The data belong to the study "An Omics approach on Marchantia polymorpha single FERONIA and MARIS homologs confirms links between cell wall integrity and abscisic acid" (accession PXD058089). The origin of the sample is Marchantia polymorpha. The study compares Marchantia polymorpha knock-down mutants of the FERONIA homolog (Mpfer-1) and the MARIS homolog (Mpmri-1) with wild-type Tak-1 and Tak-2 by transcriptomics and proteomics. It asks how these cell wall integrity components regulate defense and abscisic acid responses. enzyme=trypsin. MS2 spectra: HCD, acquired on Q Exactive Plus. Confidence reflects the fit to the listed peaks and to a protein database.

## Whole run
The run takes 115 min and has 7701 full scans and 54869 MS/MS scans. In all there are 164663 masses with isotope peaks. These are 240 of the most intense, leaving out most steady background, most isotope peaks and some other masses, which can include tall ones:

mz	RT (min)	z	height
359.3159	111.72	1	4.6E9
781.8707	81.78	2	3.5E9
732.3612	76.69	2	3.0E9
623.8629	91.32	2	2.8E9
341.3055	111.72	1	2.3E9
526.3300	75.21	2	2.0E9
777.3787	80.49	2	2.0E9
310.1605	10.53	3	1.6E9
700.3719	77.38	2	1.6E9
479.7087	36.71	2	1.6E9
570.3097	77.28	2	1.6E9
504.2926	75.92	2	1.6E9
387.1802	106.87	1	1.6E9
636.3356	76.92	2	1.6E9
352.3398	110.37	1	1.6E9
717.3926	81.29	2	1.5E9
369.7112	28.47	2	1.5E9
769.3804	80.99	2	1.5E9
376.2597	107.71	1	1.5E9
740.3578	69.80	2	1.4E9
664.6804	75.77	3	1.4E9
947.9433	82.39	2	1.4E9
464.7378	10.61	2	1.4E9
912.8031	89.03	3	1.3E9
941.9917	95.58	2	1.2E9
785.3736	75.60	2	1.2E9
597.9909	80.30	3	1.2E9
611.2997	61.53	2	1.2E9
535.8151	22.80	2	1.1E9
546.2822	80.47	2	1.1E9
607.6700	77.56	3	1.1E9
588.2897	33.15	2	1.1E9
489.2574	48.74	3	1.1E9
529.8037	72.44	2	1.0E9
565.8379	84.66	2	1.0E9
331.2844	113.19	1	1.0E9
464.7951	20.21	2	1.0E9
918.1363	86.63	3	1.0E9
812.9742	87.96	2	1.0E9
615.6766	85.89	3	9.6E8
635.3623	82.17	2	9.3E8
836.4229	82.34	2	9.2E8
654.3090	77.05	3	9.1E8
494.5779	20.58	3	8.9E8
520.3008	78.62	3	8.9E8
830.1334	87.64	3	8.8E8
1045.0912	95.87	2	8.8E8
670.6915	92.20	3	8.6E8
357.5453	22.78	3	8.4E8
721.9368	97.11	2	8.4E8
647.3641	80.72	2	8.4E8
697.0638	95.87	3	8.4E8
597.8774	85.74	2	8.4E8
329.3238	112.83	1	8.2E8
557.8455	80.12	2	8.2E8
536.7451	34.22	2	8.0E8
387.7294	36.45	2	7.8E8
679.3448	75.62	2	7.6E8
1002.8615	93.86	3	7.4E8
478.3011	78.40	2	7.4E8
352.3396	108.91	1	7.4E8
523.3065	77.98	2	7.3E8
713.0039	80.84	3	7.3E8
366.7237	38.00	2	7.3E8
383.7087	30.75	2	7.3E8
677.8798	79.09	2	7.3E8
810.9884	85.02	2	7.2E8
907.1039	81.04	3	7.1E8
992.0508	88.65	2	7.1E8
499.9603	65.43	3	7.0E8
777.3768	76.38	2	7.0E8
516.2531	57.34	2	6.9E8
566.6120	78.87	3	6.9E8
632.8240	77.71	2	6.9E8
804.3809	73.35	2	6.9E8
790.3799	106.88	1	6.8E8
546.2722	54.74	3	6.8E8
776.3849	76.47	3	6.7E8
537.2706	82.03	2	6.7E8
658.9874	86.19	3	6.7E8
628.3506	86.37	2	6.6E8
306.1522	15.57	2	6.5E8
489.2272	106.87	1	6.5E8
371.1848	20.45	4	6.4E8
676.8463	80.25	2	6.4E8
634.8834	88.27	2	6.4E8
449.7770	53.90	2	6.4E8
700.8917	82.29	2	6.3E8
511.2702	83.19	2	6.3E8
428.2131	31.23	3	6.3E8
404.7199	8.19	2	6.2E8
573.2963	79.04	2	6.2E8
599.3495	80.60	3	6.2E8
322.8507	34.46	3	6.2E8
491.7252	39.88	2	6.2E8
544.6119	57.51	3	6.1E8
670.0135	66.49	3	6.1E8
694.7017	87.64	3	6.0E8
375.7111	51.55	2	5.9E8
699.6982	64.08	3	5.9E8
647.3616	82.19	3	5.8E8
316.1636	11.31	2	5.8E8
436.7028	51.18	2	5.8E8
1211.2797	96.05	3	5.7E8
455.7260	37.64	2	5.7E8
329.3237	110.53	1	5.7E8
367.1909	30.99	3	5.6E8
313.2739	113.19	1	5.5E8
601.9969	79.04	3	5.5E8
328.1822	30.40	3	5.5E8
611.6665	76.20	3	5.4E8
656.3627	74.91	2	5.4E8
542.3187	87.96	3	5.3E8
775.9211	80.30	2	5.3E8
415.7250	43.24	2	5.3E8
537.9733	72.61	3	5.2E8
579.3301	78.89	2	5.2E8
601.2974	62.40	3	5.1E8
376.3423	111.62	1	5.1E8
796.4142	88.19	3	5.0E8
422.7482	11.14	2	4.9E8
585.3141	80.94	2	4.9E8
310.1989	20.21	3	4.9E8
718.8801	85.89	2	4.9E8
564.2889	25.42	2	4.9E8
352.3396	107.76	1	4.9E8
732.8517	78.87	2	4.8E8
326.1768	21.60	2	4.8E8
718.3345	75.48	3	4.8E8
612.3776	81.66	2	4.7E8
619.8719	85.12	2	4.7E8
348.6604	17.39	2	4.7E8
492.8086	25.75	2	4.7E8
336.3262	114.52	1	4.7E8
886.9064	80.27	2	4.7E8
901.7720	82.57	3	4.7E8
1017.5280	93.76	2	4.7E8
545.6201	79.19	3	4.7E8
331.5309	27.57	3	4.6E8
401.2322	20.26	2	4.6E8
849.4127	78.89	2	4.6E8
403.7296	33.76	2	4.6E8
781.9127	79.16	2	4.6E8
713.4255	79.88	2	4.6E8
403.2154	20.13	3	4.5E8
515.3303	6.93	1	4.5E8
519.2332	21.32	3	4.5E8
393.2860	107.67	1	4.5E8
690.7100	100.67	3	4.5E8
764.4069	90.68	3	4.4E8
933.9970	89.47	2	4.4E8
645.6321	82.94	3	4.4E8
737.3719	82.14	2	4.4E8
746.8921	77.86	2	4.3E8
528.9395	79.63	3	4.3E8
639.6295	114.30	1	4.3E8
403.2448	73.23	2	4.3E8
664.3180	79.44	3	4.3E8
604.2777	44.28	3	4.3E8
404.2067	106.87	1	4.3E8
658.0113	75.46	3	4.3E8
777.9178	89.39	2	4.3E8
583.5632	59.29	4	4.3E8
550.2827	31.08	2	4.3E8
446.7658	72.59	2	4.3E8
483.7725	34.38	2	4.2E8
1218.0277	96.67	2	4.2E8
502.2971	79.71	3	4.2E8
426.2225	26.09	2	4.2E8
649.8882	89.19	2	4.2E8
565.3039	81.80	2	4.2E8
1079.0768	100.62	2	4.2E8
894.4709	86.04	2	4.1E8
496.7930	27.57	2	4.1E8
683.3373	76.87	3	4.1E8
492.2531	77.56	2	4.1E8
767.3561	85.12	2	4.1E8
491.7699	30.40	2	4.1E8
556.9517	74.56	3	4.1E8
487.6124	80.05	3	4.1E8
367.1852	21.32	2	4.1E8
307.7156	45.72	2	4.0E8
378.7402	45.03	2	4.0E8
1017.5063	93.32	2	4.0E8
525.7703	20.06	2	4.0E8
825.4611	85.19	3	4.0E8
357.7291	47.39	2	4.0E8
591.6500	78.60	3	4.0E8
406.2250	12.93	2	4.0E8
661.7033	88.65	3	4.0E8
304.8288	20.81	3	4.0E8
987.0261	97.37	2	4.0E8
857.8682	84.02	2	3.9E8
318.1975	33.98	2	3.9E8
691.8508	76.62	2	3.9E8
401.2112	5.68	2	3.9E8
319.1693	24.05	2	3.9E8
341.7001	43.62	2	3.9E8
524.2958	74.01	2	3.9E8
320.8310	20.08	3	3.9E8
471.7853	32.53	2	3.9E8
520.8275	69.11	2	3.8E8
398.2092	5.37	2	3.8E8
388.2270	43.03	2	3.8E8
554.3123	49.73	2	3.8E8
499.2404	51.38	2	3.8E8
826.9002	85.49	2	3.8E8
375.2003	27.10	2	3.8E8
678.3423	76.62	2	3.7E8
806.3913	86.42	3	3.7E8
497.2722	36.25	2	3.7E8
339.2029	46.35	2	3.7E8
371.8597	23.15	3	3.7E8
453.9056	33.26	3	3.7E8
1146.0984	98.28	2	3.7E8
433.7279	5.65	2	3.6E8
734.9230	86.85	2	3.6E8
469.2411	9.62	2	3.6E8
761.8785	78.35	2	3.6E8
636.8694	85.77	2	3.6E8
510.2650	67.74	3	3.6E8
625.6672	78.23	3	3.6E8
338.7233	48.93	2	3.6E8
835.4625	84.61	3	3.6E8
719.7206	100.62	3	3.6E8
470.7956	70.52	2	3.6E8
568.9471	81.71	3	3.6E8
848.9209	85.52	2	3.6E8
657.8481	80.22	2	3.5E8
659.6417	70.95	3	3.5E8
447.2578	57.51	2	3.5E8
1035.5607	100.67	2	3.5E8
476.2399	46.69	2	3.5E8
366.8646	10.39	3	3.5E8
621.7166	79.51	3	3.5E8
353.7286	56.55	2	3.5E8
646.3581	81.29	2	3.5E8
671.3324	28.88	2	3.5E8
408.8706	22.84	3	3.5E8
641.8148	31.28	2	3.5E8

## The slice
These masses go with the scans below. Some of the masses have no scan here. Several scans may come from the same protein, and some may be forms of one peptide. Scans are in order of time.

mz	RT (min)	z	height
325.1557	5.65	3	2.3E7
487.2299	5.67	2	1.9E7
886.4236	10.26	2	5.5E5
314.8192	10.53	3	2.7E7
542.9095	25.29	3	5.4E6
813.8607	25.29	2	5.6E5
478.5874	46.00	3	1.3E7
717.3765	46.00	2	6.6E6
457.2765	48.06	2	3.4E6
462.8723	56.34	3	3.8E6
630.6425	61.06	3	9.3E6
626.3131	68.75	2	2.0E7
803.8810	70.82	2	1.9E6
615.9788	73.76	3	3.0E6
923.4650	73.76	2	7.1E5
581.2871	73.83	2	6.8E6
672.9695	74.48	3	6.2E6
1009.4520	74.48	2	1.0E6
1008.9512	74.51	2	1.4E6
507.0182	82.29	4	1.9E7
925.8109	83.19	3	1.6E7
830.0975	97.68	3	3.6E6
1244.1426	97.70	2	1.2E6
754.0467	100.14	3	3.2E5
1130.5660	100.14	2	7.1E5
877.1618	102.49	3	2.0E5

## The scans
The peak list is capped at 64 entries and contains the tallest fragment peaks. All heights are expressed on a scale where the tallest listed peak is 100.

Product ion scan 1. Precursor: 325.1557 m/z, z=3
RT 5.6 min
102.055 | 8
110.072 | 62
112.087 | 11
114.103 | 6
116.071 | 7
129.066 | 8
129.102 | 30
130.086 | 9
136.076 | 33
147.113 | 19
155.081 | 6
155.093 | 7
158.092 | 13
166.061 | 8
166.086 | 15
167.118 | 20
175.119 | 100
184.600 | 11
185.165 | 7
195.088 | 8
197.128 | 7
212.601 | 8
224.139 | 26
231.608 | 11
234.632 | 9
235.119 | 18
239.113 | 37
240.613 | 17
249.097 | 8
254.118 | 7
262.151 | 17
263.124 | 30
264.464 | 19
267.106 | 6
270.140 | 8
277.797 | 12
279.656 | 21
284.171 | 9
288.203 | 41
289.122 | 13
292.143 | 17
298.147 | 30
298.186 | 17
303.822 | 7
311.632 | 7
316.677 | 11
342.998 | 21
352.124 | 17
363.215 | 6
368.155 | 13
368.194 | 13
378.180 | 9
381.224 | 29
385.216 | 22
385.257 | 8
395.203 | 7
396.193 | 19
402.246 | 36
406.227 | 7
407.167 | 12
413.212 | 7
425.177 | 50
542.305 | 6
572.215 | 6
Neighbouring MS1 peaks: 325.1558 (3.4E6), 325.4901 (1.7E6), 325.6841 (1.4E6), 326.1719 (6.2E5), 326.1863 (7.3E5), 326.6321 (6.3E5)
Identified fragments: y1+ +R at 175.119 | y2+ +L at 288.203 | y3+ +N at 402.246 | b2+ +TH at 239.113 | b3+ +E at 368.155 | b4+ +G at 425.177 | b5+ +M[+15.9949] at 572.215 | y1-NH3+ at 158.092 | y3-NH3+ at 385.216 | y5-CH4SO+ at 542.305 | b4-H2O+ at 407.167 | parent-CH4SO+++ at 303.822 | immonium E at 102.055 | immonium H at 110.072 | immonium R-NH3 at 112.087
Plausible peptides:
1. THEGM[+15.9949]NLR	0.99
From: Guanosine nucleotide diphosphate dissociation inhibitor (AXG93_4620s1770, A0A176VYM0)

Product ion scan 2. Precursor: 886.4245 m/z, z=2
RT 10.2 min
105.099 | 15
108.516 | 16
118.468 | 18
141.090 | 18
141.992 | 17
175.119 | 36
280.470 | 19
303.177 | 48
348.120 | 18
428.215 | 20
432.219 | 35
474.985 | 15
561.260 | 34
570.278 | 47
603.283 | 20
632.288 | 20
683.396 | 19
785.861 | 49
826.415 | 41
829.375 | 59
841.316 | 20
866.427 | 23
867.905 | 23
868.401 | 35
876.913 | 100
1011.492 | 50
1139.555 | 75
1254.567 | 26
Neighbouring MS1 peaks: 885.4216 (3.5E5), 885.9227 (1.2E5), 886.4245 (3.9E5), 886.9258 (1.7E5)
Identified fragments: y1+ +R at 175.119 | y2+ +Q at 303.177 | y3+ +E at 432.219 | y4+ +E at 561.260 | y6+ +HK at 826.415 | y8+ +GQ at 1011.492 | y10+ +GA at 1139.555 | y10++ at 570.278 | y11+ +D at 1254.567 | y15++ at 785.861 | y16++ +S at 829.375 | b7+ at 632.288 | b5-H2O+ at 428.215 | parent-H2O++ at 876.913
Plausible peptides:
1. ISGTSADGAGQHKEEQR picked at isotope +1	0.99
From: Uncharacterized protein (AXG93_1520s1430, A0A176VGD1)

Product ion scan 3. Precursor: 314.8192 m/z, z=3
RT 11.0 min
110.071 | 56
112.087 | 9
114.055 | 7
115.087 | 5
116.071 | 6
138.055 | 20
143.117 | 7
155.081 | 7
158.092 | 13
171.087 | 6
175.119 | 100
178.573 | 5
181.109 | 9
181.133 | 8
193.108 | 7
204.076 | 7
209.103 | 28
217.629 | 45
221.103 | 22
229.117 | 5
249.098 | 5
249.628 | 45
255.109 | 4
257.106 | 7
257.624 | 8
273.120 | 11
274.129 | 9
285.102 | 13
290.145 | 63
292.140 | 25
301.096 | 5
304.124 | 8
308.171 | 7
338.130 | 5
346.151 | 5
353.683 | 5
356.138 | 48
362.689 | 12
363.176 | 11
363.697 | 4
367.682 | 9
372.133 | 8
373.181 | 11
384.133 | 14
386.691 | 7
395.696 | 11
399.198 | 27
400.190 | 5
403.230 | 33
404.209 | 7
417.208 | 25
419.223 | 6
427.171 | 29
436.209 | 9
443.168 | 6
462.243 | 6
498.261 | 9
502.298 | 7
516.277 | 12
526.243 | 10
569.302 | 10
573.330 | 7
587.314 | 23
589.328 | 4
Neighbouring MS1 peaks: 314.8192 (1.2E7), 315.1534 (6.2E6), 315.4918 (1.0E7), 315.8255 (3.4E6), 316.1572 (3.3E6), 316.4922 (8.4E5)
Identified fragments: y1+ +R at 175.119 | y2+ +D at 290.145 | y7++ at 436.209 | b2+ +AH at 209.103 | y1-NH3+ at 158.092 | y2-NH3+ at 273.120 | a2+ at 181.109 | immonium H at 110.071 | immonium R-NH3 at 112.087
Plausible peptides:
1. AHSPPYDR	0.60
From: Uncharacterized protein (AXG93_872s1200, A0A176VLG2), if the peptide is right

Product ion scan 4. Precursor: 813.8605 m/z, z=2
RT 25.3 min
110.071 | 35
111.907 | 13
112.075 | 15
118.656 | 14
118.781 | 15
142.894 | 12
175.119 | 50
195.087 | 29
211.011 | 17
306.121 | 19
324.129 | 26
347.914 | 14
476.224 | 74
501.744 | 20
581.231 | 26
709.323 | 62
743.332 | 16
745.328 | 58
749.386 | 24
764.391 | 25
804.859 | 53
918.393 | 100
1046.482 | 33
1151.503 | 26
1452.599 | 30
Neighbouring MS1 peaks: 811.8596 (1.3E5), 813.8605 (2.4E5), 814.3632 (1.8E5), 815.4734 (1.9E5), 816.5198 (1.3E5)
Identified fragments: y1+ +R at 175.119 | y3+ +WD at 476.224 | y7+ at 918.393 | y8+ +K at 1046.482 | y12++ at 745.328 | b2+ +HG at 195.087 | b3+ +E at 324.129 | b5+ +QE at 581.231 | b6+ +K at 709.323 | b10+ at 1151.503 | b12+ +WD at 1452.599 | b3-H2O+ at 306.121 | parent-H2O++ at 804.859 | immonium H at 110.071
Plausible peptides:
1. HGEQEKPETDWDR	0.99
From: UVR domain-containing protein (Mp_3g00210, A0AAF6AVT6)

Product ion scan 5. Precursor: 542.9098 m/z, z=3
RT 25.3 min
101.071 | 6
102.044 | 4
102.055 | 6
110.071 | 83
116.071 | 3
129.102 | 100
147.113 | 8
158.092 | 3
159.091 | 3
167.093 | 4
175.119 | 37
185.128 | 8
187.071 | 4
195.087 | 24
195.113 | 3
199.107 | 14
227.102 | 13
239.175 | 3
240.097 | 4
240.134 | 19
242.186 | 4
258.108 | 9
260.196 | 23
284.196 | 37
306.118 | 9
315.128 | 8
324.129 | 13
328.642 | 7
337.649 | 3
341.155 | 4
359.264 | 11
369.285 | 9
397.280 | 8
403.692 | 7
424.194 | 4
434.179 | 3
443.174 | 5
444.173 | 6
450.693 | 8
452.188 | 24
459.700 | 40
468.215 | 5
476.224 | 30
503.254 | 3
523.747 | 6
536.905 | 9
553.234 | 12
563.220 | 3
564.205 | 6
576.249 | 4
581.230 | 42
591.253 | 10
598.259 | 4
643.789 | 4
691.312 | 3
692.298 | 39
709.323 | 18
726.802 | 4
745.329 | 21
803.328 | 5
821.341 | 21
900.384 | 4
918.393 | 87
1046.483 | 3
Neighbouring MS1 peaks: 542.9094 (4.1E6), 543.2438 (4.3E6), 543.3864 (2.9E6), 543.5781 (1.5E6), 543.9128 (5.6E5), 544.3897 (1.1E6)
The same neutral mass as scan 4, in a different charge state and at about the same time. Recurring here: scan 4's b3+, b5+, b6+, y1+, y3+, y7+, y8+ and y12++.
Identified fragments: y1+ +R at 175.119 | y3+ +WD at 476.224 | y4+ +D at 591.253 | y5+ +T at 692.298 | y6+ +E at 821.341 | y7+ +P at 918.393 | y7++ at 459.700 | y8+ +K at 1046.483 | y8++ at 523.747 | y12++ at 745.329 | b2+ +HG at 195.087 | b3+ +E at 324.129 | b4+ +Q at 452.188 | b5+ +E at 581.230 | b6+ +K at 709.323 | b7++ +P at 403.692 | b8++ +E at 468.215 | b10++ +TD at 576.249 | b12++ +WD at 726.802 | y1-NH3+ at 158.092 | y5-H2O++ at 337.649 | y6-H2O+ at 803.328 | y7-H2O+ at 900.384 | y7-H2O++ at 450.693 | y10-NH3++ at 643.789 | b3-H2O+ at 306.118 | b4-H2O+ at 434.179 | b5-H2O+ at 563.220 | b5-NH3+ at 564.205 | b6-H2O+ at 691.312 | a2+ at 167.093 | a4+ at 424.194 | a5+ at 553.234 | parent-H2O+++ at 536.905 | internal GE at 187.071 | internal PE-CO at 199.107 | internal PE at 227.102 | internal EQ-H2O at 240.097 | internal EQ at 258.108 | internal GEQ at 315.128 | internal PETD at 443.174 | internal GEQE at 444.173 | immonium Q at 101.071 | immonium E at 102.055 | immonium H at 110.071 | immonium W at 159.091
Plausible peptides:
1. HGEQEKPETDWDR	0.99
From: UVR domain-containing protein (Mp_3g00210, A0AAF6AVT6)

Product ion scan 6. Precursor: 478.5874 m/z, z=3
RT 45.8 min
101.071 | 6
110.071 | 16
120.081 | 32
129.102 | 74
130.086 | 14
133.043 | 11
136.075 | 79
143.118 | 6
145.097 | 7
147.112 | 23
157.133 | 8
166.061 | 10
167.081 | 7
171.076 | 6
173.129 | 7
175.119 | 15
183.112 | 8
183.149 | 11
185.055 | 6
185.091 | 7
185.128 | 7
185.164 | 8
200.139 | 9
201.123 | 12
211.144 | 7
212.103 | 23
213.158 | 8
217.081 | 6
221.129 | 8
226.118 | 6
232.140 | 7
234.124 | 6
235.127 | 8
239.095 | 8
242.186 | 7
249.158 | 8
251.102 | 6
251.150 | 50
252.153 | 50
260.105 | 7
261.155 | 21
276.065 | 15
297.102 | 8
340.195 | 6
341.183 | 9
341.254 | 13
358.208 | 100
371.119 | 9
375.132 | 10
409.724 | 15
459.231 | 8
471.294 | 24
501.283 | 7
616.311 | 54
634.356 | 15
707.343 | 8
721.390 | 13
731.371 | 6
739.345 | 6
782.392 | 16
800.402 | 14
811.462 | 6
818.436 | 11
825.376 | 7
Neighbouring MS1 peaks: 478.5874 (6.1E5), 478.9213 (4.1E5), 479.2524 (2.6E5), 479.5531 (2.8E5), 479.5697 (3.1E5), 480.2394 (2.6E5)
Identified fragments: y1+ +K at 147.112 | y2+ +N at 261.155 | y3+ +P at 358.208 | y4+ +L at 471.294 | y5+ +Y at 634.356 | y6+ +S at 721.390 | y7+ +P at 818.436 | y7++ at 409.724 | b2+ +KI at 242.186 | b3+ +V at 341.254 | b4+ +C[+57.0215] at 501.283 | b4++ at 251.150 | b5+ +D at 616.311 | b7+ +PS at 800.402 | y1-H2O+ at 129.102 | y1-NH3+ at 130.086 | y3-H2O+ at 340.195 | y3-NH3+ at 341.183 | b7-H2O+ at 782.392 | internal PS-H2O at 167.081 | internal LP-CO at 183.149 | internal PS at 185.091 | internal IV-CO at 185.164 | internal LP at 211.144 | internal PN at 212.103 | internal IV at 213.158 | internal SY at 251.102 | internal VC[+57.0215] at 260.105 | internal C[+57.0215]D at 276.065 | internal VC[+57.0215]D at 375.132 | immonium C(cam) at 133.043 | immonium Y at 136.075
Plausible peptides:
1. KIVC[+57.0215]DPSYLPNK	0.99
From: Guanosine nucleotide diphosphate dissociation inhibitor (AXG93_4620s1770, A0A176VYM0)

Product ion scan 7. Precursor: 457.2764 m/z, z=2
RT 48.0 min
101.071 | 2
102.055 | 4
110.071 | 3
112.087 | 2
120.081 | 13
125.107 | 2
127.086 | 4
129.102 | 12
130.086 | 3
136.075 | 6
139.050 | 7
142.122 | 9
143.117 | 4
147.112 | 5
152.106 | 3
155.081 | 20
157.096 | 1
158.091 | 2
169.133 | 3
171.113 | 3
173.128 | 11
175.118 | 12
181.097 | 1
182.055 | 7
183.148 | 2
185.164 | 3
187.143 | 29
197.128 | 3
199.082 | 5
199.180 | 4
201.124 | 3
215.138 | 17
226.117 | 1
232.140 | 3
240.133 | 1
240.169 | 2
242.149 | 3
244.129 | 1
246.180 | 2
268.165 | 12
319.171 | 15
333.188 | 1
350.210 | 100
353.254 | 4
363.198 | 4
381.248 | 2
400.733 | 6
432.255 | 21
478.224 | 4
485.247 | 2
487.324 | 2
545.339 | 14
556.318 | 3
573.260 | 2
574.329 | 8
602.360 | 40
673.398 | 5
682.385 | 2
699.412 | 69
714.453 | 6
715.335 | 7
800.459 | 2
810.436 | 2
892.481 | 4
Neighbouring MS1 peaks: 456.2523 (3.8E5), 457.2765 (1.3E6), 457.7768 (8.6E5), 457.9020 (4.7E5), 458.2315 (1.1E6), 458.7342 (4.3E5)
Identified fragments: y1+ +R at 175.118 | y2+ +G at 232.140 | y3+ +S at 319.171 | y4+ +I at 432.255 | y5+ +L at 545.339 | y6+ +G at 602.360 | y7+ +P at 699.412 | y7++ at 350.210 | y8+ +T at 800.459 | y8++ at 400.733 | b2+ +IT at 215.138 | y1-NH3+ at 158.091 | y7-NH3+ at 682.385 | b2-H2O+ at 197.128 | a2+ at 187.143 | internal PG-CO at 127.086 | internal GL-CO at 143.117 | internal PG at 155.081 | internal GL at 171.113 | internal IS-CO at 173.128 | internal IS at 201.124 | internal PGL at 268.165 | internal PGLI at 381.248 | immonium R-NH3 at 112.087
Plausible peptides:
1. ITPGLISGR	0.99
From: Uncharacterized protein (AXG93_1520s1430, A0A176VGD1)

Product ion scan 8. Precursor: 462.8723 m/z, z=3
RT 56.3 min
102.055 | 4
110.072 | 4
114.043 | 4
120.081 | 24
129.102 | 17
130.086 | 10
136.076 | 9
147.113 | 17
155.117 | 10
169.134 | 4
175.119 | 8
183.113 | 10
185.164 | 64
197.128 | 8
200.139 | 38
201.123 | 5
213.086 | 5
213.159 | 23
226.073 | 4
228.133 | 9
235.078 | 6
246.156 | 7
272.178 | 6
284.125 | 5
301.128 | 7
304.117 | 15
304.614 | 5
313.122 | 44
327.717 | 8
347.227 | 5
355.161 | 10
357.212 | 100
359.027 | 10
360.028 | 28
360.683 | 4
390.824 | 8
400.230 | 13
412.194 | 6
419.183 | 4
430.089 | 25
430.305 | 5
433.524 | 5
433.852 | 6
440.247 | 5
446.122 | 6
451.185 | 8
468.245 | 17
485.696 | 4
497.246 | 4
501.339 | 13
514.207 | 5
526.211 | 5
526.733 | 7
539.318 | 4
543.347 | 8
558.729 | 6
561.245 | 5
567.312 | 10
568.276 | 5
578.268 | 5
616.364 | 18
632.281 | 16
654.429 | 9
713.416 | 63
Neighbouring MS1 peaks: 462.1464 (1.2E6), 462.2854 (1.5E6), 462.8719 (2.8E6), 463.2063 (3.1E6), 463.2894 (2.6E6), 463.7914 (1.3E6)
Identified fragments: none made
Plausible peptides: no peptide assigned

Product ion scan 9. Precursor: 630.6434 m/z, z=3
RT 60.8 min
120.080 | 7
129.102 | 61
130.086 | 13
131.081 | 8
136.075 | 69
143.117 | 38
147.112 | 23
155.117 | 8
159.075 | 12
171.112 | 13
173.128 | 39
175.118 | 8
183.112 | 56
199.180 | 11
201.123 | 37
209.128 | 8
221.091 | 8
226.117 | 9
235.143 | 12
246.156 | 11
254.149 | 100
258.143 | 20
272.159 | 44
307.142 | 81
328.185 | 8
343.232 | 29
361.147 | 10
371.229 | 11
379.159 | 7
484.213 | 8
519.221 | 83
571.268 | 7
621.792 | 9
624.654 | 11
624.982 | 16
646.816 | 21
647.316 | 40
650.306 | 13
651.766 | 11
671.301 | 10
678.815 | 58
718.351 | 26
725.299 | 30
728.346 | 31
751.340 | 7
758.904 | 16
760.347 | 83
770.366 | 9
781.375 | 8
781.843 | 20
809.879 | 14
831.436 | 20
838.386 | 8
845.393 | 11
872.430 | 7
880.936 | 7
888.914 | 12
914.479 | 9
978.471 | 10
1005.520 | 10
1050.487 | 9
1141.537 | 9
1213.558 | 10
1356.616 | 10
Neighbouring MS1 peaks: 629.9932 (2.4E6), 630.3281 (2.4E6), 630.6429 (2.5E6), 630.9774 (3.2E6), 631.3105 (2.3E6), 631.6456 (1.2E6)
Identified fragments: y1+ +K at 147.112 | y2+ +C[+57.0215] at 307.142 | y4+ +PD at 519.221 | y5+ +K at 647.316 | y6+ +A at 718.351 | y7+ +L at 831.436 | y8+ +M[+15.9949] at 978.471 | y9+ +Y at 1141.537 | y9++ at 571.268 | y10++ +T at 621.792 | y11++ +G at 650.306 | y12+ +G at 1356.616 | y12++ at 678.815 | y13++ +Y at 760.347 | y14++ +V at 809.879 | y15++ +A at 845.393 | y16++ +S at 888.914 | b2+ +LS at 201.123 | b3+ +A at 272.159 | b4+ +V at 371.229 | y1-H2O+ at 129.102 | y1-NH3+ at 130.086 | y12-CH4SO++ at 646.816 | y13-CH4SO++ at 728.346 | y13-H2O++ at 751.340 | b2-H2O+ at 183.112 | b3-H2O+ at 254.149 | a2+ at 173.128 | a4+ at 343.232 | internal SA-CO at 131.081 | internal AV-CO at 143.117 | internal SA at 159.075 | internal AV at 171.112 | internal YG at 221.091 | internal SAV at 258.143 | internal YGGT at 379.159 | immonium Y at 136.075
Plausible peptides:
1. LSAVYGGTYM[+15.9949]LAKPDC[+57.0215]K	0.99
From: Guanosine nucleotide diphosphate dissociation inhibitor (AXG93_4620s1770, A0A176VYM0)

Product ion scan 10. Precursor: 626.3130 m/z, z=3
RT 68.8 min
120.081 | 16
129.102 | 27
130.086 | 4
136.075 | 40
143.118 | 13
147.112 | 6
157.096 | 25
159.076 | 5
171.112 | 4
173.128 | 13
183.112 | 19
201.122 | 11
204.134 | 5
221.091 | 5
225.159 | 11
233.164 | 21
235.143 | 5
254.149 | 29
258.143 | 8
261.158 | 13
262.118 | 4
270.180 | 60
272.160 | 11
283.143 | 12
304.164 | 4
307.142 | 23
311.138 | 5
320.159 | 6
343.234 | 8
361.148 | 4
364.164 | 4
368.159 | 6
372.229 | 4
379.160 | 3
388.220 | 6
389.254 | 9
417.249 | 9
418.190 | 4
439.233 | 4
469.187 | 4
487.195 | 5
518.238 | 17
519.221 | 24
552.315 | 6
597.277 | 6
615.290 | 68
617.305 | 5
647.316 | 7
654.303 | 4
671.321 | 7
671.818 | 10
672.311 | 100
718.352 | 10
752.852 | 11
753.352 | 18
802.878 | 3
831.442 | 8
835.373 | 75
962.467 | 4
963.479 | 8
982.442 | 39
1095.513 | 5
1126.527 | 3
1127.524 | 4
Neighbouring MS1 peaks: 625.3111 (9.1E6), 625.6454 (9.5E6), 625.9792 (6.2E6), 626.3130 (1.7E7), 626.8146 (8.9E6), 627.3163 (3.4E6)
Identified fragments: y1+ +K at 147.112 | y2+ +C[+57.0215] at 307.142 | y4+ +PD at 519.221 | y5+ +K at 647.316 | y6+ +A at 718.352 | y7+ +L at 831.442 | y8+ +M at 962.467 | b2+ +LS at 201.122 | b3+ +A at 272.160 | y1-H2O+ at 129.102 | y1-NH3+ at 130.086 | b2-H2O+ at 183.112 | b3-H2O+ at 254.149 | a2+ at 173.128 | internal SAV at 258.143 | internal VYG at 320.159 | internal YGGT at 379.160 | immonium Y at 136.075
Plausible peptides:
1. LSAVYGGTYMLAKPDC[+57.0215]K picked at isotope +3	0.99
From: Guanosine nucleotide diphosphate dissociation inhibitor (AXG93_4620s1770, A0A176VYM0)

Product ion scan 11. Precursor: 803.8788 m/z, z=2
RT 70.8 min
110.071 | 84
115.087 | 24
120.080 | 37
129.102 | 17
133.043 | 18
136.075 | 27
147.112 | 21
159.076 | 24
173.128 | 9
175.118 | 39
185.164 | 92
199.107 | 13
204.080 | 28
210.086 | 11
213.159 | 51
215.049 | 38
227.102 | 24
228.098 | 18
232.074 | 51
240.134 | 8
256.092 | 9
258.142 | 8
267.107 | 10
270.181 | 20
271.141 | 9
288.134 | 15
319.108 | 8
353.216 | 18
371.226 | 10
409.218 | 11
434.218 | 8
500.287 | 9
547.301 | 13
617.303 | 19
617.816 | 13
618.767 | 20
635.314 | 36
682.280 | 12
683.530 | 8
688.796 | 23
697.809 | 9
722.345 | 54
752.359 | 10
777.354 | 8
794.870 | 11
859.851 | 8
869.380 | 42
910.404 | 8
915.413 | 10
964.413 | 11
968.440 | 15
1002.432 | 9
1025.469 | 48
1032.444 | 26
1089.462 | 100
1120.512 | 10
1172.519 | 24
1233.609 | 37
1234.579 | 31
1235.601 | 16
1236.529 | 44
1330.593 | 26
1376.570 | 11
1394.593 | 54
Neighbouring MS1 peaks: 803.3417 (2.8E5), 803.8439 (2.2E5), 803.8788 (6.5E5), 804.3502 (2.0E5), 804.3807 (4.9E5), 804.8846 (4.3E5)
Identified fragments: y1+ +R at 175.118 | y3+ +YA at 409.218 | y5+ +PE at 635.314 | y6+ +S at 722.345 | y7+ +M[+15.9949] at 869.380 | y8+ +Y at 1032.444 | y9+ +G at 1089.462 | y10+ +F at 1236.529 | y10++ at 618.767 | y12+ +GT at 1394.593 | y12++ at 697.809 | b2+ +LV at 213.159 | b3+ +G at 270.181 | b4+ +T at 371.226 | y5-H2O+ at 617.303 | y8-CH4SO+ at 968.440 | y9-CH4SO+ at 1025.469 | y12-CH4SO+ at 1330.593 | y12-H2O++ at 688.796 | b4-H2O+ at 353.216 | b5-H2O+ at 500.287 | a2+ at 185.164 | parent-H2O++ at 794.870 | internal GT at 159.076 | internal PE-CO at 199.107 | internal PE at 227.102 | internal VGT-H2O at 240.134 | internal VGT at 258.142 | immonium F at 120.080 | immonium Y at 136.075
Plausible peptides:
1. LVGTFGYM[+15.9949]SPEYAR	0.99
From: Uncharacterized protein (AXG93_1520s1430, A0A176VGD1)

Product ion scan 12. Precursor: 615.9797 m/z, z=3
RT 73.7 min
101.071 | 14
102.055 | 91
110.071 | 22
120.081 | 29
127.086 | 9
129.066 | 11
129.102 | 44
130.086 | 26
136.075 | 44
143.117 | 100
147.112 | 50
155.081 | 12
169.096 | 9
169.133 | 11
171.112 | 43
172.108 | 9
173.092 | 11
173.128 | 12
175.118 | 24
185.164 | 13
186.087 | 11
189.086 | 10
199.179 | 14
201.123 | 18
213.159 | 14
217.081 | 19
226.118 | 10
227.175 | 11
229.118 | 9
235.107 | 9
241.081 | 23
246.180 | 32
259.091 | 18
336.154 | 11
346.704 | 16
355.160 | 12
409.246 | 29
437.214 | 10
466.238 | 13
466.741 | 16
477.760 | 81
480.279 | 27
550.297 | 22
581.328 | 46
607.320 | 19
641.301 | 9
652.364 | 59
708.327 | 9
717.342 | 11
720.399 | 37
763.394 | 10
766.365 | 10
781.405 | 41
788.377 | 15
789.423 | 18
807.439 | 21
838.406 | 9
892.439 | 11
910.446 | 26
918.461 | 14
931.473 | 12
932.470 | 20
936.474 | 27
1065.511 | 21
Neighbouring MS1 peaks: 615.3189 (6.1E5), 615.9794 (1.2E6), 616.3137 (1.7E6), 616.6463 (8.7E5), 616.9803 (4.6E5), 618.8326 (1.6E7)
Identified fragments: y1+ +K at 147.112 | y2+ +V at 246.180 | y3+ +Y at 409.246 | y4+ +A at 480.279 | y5+ +T at 581.328 | y6+ +A at 652.364 | y7+ +E at 781.405 | y8+ +E at 910.446 | y13++ at 717.342 | y15++ +LE at 838.406 | b2+ +GL at 171.112 | b5+ +LEH at 550.297 | b6+ +G at 607.320 | b7+ +L at 720.399 | b8+ +S at 807.439 | b9+ +E at 936.474 | b10+ +E at 1065.511 | y1-H2O+ at 129.102 | y1-NH3+ at 130.086 | y7-H2O+ at 763.394 | y8-H2O+ at 892.439 | b8-H2O+ at 789.423 | b9-H2O+ at 918.461 | a2+ at 143.117 | internal AT-H2O at 155.081 | internal AT at 173.092 | internal LS-CO at 173.128 | internal SE-CO at 189.086 | internal LL-CO at 199.179 | internal LS at 201.123 | internal SE at 217.081 | internal LL at 227.175 | internal AY at 235.107 | internal EE-H2O at 241.081 | internal EE at 259.091 | internal TAY at 336.154 | internal LEHG at 437.214 | immonium E at 102.055 | immonium H at 110.071 | immonium Y at 136.075
Plausible peptides:
1. GLLEHGLSEEEATAYVK	0.99
From: Uncharacterized protein (AXG93_872s1200, A0A176VLG2)

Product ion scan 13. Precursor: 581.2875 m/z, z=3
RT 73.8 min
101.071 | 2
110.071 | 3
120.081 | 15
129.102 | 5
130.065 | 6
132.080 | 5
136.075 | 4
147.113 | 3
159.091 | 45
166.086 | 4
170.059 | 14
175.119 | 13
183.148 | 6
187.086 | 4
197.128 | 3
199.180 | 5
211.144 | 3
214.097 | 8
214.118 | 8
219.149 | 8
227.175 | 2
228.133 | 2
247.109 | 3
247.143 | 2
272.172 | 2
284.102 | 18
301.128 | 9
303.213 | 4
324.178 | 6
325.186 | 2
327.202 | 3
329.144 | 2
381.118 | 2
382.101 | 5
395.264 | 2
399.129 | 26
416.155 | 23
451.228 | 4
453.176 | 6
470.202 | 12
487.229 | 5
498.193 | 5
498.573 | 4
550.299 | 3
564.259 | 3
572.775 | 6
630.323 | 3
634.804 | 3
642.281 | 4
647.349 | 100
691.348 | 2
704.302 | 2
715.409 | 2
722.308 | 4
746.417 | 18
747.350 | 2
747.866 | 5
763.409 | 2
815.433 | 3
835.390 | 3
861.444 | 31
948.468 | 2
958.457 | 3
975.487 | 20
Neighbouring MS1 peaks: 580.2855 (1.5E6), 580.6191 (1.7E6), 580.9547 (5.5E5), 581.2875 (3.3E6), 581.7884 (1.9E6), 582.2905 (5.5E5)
Identified fragments: none made
Plausible peptides: not identified

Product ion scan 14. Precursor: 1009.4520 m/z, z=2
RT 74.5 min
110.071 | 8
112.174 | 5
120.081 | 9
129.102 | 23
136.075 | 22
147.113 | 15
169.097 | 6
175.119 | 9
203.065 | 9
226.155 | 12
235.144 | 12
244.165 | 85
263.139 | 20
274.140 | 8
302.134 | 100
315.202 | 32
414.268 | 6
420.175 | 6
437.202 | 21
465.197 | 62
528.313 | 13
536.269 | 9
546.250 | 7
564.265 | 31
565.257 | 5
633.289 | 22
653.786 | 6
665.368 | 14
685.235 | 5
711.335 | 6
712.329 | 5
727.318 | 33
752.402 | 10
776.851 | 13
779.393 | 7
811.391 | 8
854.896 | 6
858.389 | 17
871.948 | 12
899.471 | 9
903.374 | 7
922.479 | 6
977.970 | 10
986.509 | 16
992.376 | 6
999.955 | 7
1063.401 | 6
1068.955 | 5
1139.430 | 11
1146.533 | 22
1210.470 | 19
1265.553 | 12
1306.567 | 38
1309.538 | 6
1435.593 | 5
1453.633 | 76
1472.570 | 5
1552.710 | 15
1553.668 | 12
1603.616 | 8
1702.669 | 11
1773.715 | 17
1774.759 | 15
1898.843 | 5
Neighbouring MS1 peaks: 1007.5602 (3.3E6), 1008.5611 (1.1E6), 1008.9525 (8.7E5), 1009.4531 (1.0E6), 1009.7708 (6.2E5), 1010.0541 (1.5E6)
Identified fragments: y1+ +K at 147.113 | y2+ +P at 244.165 | y3+ +A at 315.202 | y4+ +V at 414.268 | y5+ +N at 528.313 | y6+ +H at 665.368 | y7+ +S at 752.402 | y8+ +F at 899.471 | y9+ +S at 986.509 | y10+ +C[+57.0215] at 1146.533 | y11+ +C[+57.0215] at 1306.567 | y11++ at 653.786 | y12+ +F at 1453.633 | y12++ at 727.318 | y13+ +V at 1552.710 | y13++ at 776.851 | y14++ +Y at 858.389 | b2+ +SD at 203.065 | b3+ +V at 302.134 | b4+ +Y at 465.197 | b5+ +V at 564.265 | b6+ +F at 711.335 | b13+ at 1603.616 | b15+ +VA at 1773.715 | y1-H2O+ at 129.102 | y2-H2O+ at 226.155 | y10-NH3++ at 565.257 | b5-H2O+ at 546.250 | a3+ at 274.140 | a4+ at 437.202 | a5+ at 536.269 | parent-H2O++ at 999.955 | internal AP at 169.097 | internal VY-CO at 235.144 | internal VY at 263.139 | immonium H at 110.071 | immonium F at 120.081 | immonium Y at 136.075
Plausible peptides:
1. SDVYVFC[+57.0215]C[+57.0215]SFSHNVAPK picked at isotope +1	0.99
From: Guanosine nucleotide diphosphate dissociation inhibitor (AXG93_4620s1770, A0A176VYM0)

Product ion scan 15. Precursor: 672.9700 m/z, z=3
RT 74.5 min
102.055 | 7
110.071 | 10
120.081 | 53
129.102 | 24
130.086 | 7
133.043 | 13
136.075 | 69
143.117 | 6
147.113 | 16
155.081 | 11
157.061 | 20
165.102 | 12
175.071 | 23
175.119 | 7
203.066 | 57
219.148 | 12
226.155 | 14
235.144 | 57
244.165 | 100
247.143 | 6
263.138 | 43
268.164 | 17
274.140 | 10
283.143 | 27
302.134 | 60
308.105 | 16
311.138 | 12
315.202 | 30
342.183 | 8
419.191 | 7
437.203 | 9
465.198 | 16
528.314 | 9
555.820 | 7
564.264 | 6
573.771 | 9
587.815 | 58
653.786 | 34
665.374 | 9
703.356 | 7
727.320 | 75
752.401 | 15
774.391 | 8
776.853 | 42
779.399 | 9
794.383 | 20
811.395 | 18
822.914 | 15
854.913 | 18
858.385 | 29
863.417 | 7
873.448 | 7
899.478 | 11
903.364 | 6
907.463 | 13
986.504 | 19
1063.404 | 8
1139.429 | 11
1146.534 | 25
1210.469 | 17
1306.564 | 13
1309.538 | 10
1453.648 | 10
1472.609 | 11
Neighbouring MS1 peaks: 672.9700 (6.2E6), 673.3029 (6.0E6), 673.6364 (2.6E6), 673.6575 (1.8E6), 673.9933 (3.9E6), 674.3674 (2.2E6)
Identified fragments: y1+ +K at 147.113 | y2+ +P at 244.165 | y3+ +A at 315.202 | y5+ +NV at 528.314 | y6+ +H at 665.374 | y7+ +S at 752.401 | y8+ +F at 899.478 | y9+ +S at 986.504 | y10+ +C[+57.0215] at 1146.534 | y10++ at 573.771 | y11+ +C[+57.0215] at 1306.564 | y11++ at 653.786 | y12++ +F at 727.320 | y13++ +V at 776.853 | y14++ +Y at 858.385 | b2+ +SD at 203.066 | b3+ +V at 302.134 | b4+ +Y at 465.198 | b5+ +V at 564.264 | y1-H2O+ at 129.102 | y1-NH3+ at 130.086 | y2-H2O+ at 226.155 | a2+ at 175.071 | a3+ at 274.140 | a4+ at 437.203 | internal VF-CO at 219.148 | internal VY-CO at 235.144 | internal VF at 247.143 | internal VY at 263.138 | internal VAP at 268.164 | internal FC[+57.0215] at 308.105 | immonium H at 110.071 | immonium F at 120.081 | immonium C(cam) at 133.043 | immonium Y at 136.075
Plausible peptides:
1. SDVYVFC[+57.0215]C[+57.0215]SFSHNVAPK	0.99
From: Guanosine nucleotide diphosphate dissociation inhibitor (AXG93_4620s1770, A0A176VYM0)

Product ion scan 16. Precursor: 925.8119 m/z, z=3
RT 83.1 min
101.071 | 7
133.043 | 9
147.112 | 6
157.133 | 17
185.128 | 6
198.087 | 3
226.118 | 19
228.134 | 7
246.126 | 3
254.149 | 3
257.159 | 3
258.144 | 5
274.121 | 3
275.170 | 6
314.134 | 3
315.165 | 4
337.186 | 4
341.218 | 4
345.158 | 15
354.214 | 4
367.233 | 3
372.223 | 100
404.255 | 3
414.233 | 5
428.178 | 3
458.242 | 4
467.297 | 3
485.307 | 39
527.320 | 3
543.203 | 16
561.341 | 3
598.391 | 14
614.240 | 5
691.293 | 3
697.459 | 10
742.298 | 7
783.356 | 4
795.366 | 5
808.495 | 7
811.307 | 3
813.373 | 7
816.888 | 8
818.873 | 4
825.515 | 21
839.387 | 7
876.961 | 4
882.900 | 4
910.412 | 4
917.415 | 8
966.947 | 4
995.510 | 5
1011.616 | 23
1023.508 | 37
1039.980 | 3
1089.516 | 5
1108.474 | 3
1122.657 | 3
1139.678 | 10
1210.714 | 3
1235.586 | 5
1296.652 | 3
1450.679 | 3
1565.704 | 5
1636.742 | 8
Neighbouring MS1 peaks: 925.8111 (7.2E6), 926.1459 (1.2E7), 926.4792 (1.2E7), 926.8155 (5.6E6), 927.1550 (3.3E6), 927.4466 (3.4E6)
Identified fragments: y1+ +K at 147.112 | y2+ +Q at 275.170 | y3+ +P at 372.223 | y4+ +L at 485.307 | y5+ +I at 598.391 | y6+ +V at 697.459 | y7+ +Q at 825.515 | y9+ +SV at 1011.616 | y10+ +Q at 1139.678 | y11+ +A at 1210.714 | y16++ at 876.961 | b2+ +AI at 185.128 | b3+ +C[+57.0215] at 345.158 | b4+ +I at 458.242 | b7+ +MSH at 813.373 | b9+ +PI at 1023.508 | b11+ +PD at 1235.586 | b13+ +TN at 1450.679 | b14+ +D at 1565.704 | b14++ at 783.356 | b15+ +A at 1636.742 | b15++ at 818.873 | b16++ +Q at 882.900 | b19++ +SVQ at 1039.980 | b20++ +V at 1089.516 | y2-H2O+ at 257.159 | y2-NH3+ at 258.144 | y3-H2O+ at 354.214 | y4-H2O+ at 467.297 | y7-NH3+ at 808.495 | y10-NH3+ at 1122.657 | y10-H2O++ at 561.341 | b7-H2O+ at 795.366 | b17-H2O++ at 917.415 | b18-H2O++ at 966.947 | a2+ at 157.133 | a9+ at 995.510 | internal PQ at 226.118 | internal VQ at 228.134 | internal IC[+57.0215]-CO at 246.126 | internal IC[+57.0215] at 274.121 | internal PDT at 314.134 | internal QSV at 315.165 | internal QVI at 341.218 | internal SVQV at 414.233 | internal PDTN at 428.178 | internal PDTND at 543.203 | internal PDTNDA at 614.240 | immonium Q at 101.071 | immonium C(cam) at 133.043
Plausible peptides:
1. AIC[+57.0215]IMSHPIPDTNDAQSVQVILPQK	0.99
From: Guanosine nucleotide diphosphate dissociation inhibitor (AXG93_4620s1770, A0A176VYM0)

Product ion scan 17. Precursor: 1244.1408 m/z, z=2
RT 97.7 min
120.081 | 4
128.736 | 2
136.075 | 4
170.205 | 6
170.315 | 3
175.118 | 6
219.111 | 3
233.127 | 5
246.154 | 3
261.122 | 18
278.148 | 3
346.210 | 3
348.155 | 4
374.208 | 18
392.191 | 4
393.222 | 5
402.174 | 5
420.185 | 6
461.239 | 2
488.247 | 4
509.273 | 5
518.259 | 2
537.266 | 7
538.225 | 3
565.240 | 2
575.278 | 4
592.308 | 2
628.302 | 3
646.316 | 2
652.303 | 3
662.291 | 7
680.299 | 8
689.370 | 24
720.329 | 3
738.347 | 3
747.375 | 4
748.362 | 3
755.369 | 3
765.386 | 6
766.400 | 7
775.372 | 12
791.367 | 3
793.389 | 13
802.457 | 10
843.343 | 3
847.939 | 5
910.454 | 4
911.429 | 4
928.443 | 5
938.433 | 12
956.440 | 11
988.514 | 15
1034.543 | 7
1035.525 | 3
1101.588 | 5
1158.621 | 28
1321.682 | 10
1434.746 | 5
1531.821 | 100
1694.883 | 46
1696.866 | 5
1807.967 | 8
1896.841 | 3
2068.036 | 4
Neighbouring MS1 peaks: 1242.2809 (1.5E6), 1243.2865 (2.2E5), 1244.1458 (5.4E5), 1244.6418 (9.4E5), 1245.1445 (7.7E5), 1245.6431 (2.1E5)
Identified fragments: y1+ +R at 175.118 | y2+ +A at 246.154 | y3+ +F at 393.222 | y6+ +PQA at 689.370 | y7+ +L at 802.457 | y9+ +GE at 988.514 | y10+ +L at 1101.588 | y11+ +G at 1158.621 | y12+ +Y at 1321.682 | y14+ +PL at 1531.821 | y15+ +Y at 1694.883 | y15++ at 847.939 | y16+ +I at 1807.967 | y18++ +PY at 1034.543 | b2+ +FA at 219.111 | b5+ +GGS at 420.185 | b7+ +PY at 680.299 | b8+ +I at 793.389 | b9+ +Y at 956.440 | b5-H2O+ at 402.174 | b7-H2O+ at 662.291 | b8-H2O+ at 775.372 | b9-H2O+ at 938.433 | a5+ at 392.191 | a7+ at 652.303 | a8+ at 765.386 | internal PY-CO at 233.127 | internal PY at 261.122 | internal SPY at 348.155 | internal PYI at 374.208 | internal SPYI at 461.239 | internal PYIY at 537.266 | immonium F at 120.081 | immonium Y at 136.075
Plausible peptides:
1. FAGGSPYIYPLYGLGELPQAFAR	0.99
From: Guanosine nucleotide diphosphate dissociation inhibitor (AXG93_4620s1770, A0A176VYM0)

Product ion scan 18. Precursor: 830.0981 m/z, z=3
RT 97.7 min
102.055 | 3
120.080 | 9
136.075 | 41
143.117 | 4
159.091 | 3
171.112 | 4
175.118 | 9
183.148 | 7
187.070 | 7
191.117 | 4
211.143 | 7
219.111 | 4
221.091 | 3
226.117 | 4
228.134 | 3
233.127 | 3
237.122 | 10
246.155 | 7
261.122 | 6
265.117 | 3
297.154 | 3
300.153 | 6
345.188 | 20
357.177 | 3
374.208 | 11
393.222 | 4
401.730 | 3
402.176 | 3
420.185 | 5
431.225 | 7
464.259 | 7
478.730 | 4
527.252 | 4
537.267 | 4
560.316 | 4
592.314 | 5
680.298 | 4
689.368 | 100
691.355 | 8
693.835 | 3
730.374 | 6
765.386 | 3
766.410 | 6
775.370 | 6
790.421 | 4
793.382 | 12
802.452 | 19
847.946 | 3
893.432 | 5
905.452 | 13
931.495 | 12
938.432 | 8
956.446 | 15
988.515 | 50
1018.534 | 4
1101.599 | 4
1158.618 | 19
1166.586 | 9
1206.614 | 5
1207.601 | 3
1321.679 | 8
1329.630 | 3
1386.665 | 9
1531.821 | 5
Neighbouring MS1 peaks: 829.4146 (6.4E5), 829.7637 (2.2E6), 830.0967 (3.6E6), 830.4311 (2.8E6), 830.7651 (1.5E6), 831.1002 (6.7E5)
Identified fragments: y1+ +R at 175.118 | y2+ +A at 246.155 | y3+ +F at 393.222 | y4+ +A at 464.259 | y5+ +Q at 592.314 | y6+ +P at 689.368 | y6++ at 345.188 | y7+ +L at 802.452 | y7++ at 401.730 | y8+ +E at 931.495 | y9+ +G at 988.515 | y10+ +L at 1101.599 | y11+ +G at 1158.618 | y12+ +Y at 1321.679 | y14+ +PL at 1531.821 | y14++ at 766.410 | y15++ +Y at 847.946 | b2+ +FA at 219.111 | b5+ +GGS at 420.185 | b7+ +PY at 680.298 | b8+ +I at 793.382 | b9+ +Y at 956.446 | b11+ +PL at 1166.586 | b13+ +YG at 1386.665 | b5-H2O+ at 402.176 | b8-H2O+ at 775.370 | b9-H2O+ at 938.432 | a2+ at 191.117 | a8+ at 765.386 | internal GL-CO at 143.117 | internal GL at 171.112 | internal PL-CO at 183.148 | internal GE at 187.070 | internal PL at 211.143 | internal YG at 221.091 | internal PQ at 226.117 | internal GLG at 228.134 | internal PY-CO at 233.127 | internal PY at 261.122 | internal PQA at 297.154 | internal LGE at 300.153 | internal GLGE at 357.177 | internal PYI at 374.208 | internal PLYG at 431.225 | internal PYIY at 537.267 | immonium E at 102.055 | immonium F at 120.080 | immonium Y at 136.075
Plausible peptides:
1. FAGGSPYIYPLYGLGELPQAFAR picked at isotope +1	0.99
From: Guanosine nucleotide diphosphate dissociation inhibitor (AXG93_4620s1770, A0A176VYM0)

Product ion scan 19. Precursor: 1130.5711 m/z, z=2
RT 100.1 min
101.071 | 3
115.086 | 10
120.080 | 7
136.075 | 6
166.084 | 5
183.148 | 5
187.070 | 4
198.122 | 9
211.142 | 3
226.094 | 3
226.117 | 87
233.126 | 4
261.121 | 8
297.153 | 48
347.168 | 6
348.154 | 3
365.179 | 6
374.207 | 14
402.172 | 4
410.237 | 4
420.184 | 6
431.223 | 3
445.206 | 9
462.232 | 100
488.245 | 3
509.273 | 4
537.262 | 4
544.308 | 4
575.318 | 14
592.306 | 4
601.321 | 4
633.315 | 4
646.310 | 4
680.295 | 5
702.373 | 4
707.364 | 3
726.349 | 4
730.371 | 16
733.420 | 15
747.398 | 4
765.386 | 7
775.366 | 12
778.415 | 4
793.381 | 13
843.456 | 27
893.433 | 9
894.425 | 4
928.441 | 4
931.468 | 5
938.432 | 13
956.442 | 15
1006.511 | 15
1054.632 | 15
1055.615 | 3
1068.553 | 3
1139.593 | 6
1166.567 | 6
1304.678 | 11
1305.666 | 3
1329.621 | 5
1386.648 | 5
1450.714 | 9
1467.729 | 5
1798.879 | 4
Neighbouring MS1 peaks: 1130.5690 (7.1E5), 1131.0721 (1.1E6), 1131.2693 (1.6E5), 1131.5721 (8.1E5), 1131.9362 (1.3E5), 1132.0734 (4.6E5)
Against scan 17, the neutral mass is about 227.14 Da lighter. The peaks in common include scan 17's b5+, b7+, b8+ and b9+. Moved by the same mass: that scan's y3+ to 166.084 (y1+ here), y6+ to 462.232 (y4+ here), y7+ to 575.318 (y5+ here), y11+ to 931.468 (y9+ here), y14+ to 1304.678 (y12+ here).
Identified fragments: y1+ +F at 166.084 | y3+ +QA at 365.179 | y4+ +P at 462.232 | y5+ +L at 575.318 | y9+ at 931.468 | y12+ +PLY at 1304.678 | y13+ +Y at 1467.729 | b5+ at 420.184 | b7+ +PY at 680.295 | b8+ +I at 793.381 | b9+ +Y at 956.442 | b11+ +PL at 1166.567 | b12+ +Y at 1329.621 | b13+ +G at 1386.648 | b17+ at 1798.879 | y3-H2O+ at 347.168 | y3-NH3+ at 348.154 | y4-NH3+ at 445.206 | y13-NH3+ at 1450.714 | b5-H2O+ at 402.172 | b8-H2O+ at 775.366 | b9-H2O+ at 938.432 | a8+ at 765.386 | a9+ at 928.441 | internal PQA at 297.153 | internal PYI at 374.207 | internal LPQA at 410.237 | internal PLYG at 431.223 | internal PYIY at 537.262 | internal PLYGL at 544.308 | internal PYIYPL at 747.398 | immonium Q at 101.071 | immonium F at 120.080 | immonium Y at 136.075
Plausible peptides:
1. FAGGSPYIYPLYGLGELPQAF	0.99
From: Guanosine nucleotide diphosphate dissociation inhibitor (AXG93_4620s1770, A0A176VYM0)

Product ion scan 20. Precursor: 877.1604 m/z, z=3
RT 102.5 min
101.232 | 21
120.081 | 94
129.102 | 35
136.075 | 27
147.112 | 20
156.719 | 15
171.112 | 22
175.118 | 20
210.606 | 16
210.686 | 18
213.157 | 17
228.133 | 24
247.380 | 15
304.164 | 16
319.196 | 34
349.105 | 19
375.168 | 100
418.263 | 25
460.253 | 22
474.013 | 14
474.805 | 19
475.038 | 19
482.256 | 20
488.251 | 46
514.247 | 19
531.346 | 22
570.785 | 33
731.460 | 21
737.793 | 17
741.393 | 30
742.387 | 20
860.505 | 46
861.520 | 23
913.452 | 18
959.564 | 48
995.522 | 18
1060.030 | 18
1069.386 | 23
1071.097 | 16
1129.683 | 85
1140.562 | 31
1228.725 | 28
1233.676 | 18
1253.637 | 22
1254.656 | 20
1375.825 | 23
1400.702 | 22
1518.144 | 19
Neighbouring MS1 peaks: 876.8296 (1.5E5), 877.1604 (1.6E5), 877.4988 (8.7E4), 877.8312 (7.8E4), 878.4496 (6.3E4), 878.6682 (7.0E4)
Identified fragments: none made
Plausible peptides: no reliable match

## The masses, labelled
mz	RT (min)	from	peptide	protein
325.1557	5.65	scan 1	THEGM[+15.9949]NLR	Guanosine nucleotide diphosphate dissociation inhibitor (A0A176VYM0)
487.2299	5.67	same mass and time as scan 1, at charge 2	THEGM[+15.9949]NLR	Guanosine nucleotide diphosphate dissociation inhibitor (A0A176VYM0)
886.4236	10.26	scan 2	ISGTSADGAGQHKEEQR picked at isotope +1	Uncharacterized protein (A0A176VGD1)
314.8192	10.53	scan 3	AHSPPYDR (uncertain)	Uncharacterized protein (A0A176VLG2), if the peptide is right
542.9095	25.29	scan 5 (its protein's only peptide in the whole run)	HGEQEKPETDWDR	UVR domain-containing protein (A0AAF6AVT6) (rests on one peptide)
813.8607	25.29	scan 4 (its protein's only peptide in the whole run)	HGEQEKPETDWDR	UVR domain-containing protein (A0AAF6AVT6) (rests on one peptide)
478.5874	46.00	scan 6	KIVC[+57.0215]DPSYLPNK	Guanosine nucleotide diphosphate dissociation inhibitor (A0A176VYM0)
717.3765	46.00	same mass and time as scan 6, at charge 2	KIVC[+57.0215]DPSYLPNK	Guanosine nucleotide diphosphate dissociation inhibitor (A0A176VYM0)
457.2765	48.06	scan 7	ITPGLISGR	Uncharacterized protein (A0A176VGD1)
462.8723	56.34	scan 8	unknown	-
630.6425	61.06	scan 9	LSAVYGGTYM[+15.9949]LAKPDC[+57.0215]K	Guanosine nucleotide diphosphate dissociation inhibitor (A0A176VYM0)
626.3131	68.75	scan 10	LSAVYGGTYMLAKPDC[+57.0215]K picked at isotope +3	Guanosine nucleotide diphosphate dissociation inhibitor (A0A176VYM0)
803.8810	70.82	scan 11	LVGTFGYM[+15.9949]SPEYAR	Uncharacterized protein (A0A176VGD1)
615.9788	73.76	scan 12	GLLEHGLSEEEATAYVK	Uncharacterized protein (A0A176VLG2)
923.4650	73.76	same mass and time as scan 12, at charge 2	GLLEHGLSEEEATAYVK	Uncharacterized protein (A0A176VLG2)
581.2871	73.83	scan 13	unknown	-
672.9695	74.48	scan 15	SDVYVFC[+57.0215]C[+57.0215]SFSHNVAPK	Guanosine nucleotide diphosphate dissociation inhibitor (A0A176VYM0)
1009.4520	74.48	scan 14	SDVYVFC[+57.0215]C[+57.0215]SFSHNVAPK picked at isotope +1	Guanosine nucleotide diphosphate dissociation inhibitor (A0A176VYM0)
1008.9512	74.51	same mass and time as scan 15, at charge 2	SDVYVFC[+57.0215]C[+57.0215]SFSHNVAPK	Guanosine nucleotide diphosphate dissociation inhibitor (A0A176VYM0)
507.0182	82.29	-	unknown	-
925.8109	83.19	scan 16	AIC[+57.0215]IMSHPIPDTNDAQSVQVILPQK	Guanosine nucleotide diphosphate dissociation inhibitor (A0A176VYM0)
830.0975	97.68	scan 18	FAGGSPYIYPLYGLGELPQAFAR picked at isotope +1	Guanosine nucleotide diphosphate dissociation inhibitor (A0A176VYM0)
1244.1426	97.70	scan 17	FAGGSPYIYPLYGLGELPQAFAR	Guanosine nucleotide diphosphate dissociation inhibitor (A0A176VYM0)
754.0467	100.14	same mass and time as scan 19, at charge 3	FAGGSPYIYPLYGLGELPQAF	Guanosine nucleotide diphosphate dissociation inhibitor (A0A176VYM0)
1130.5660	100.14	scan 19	FAGGSPYIYPLYGLGELPQAF	Guanosine nucleotide diphosphate dissociation inhibitor (A0A176VYM0)
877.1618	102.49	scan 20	unknown	-

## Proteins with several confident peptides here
- Scans 1, 6, 9, 10, 14, 15, 16, 17, 18 and 19: 7 peptides of Guanosine nucleotide diphosphate dissociation inhibitor (AXG93_4620s1770, A0A176VYM0). These scans cover residues 156-163, 218-257, 280-291, 301-325 and 331-347 of its 444 residues.
- Scans 2, 7 and 11: 3 peptides of Uncharacterized protein (AXG93_1520s1430, A0A176VGD1). These scans cover residues 514-527, 557-573 and 657-665 of its 665 residues.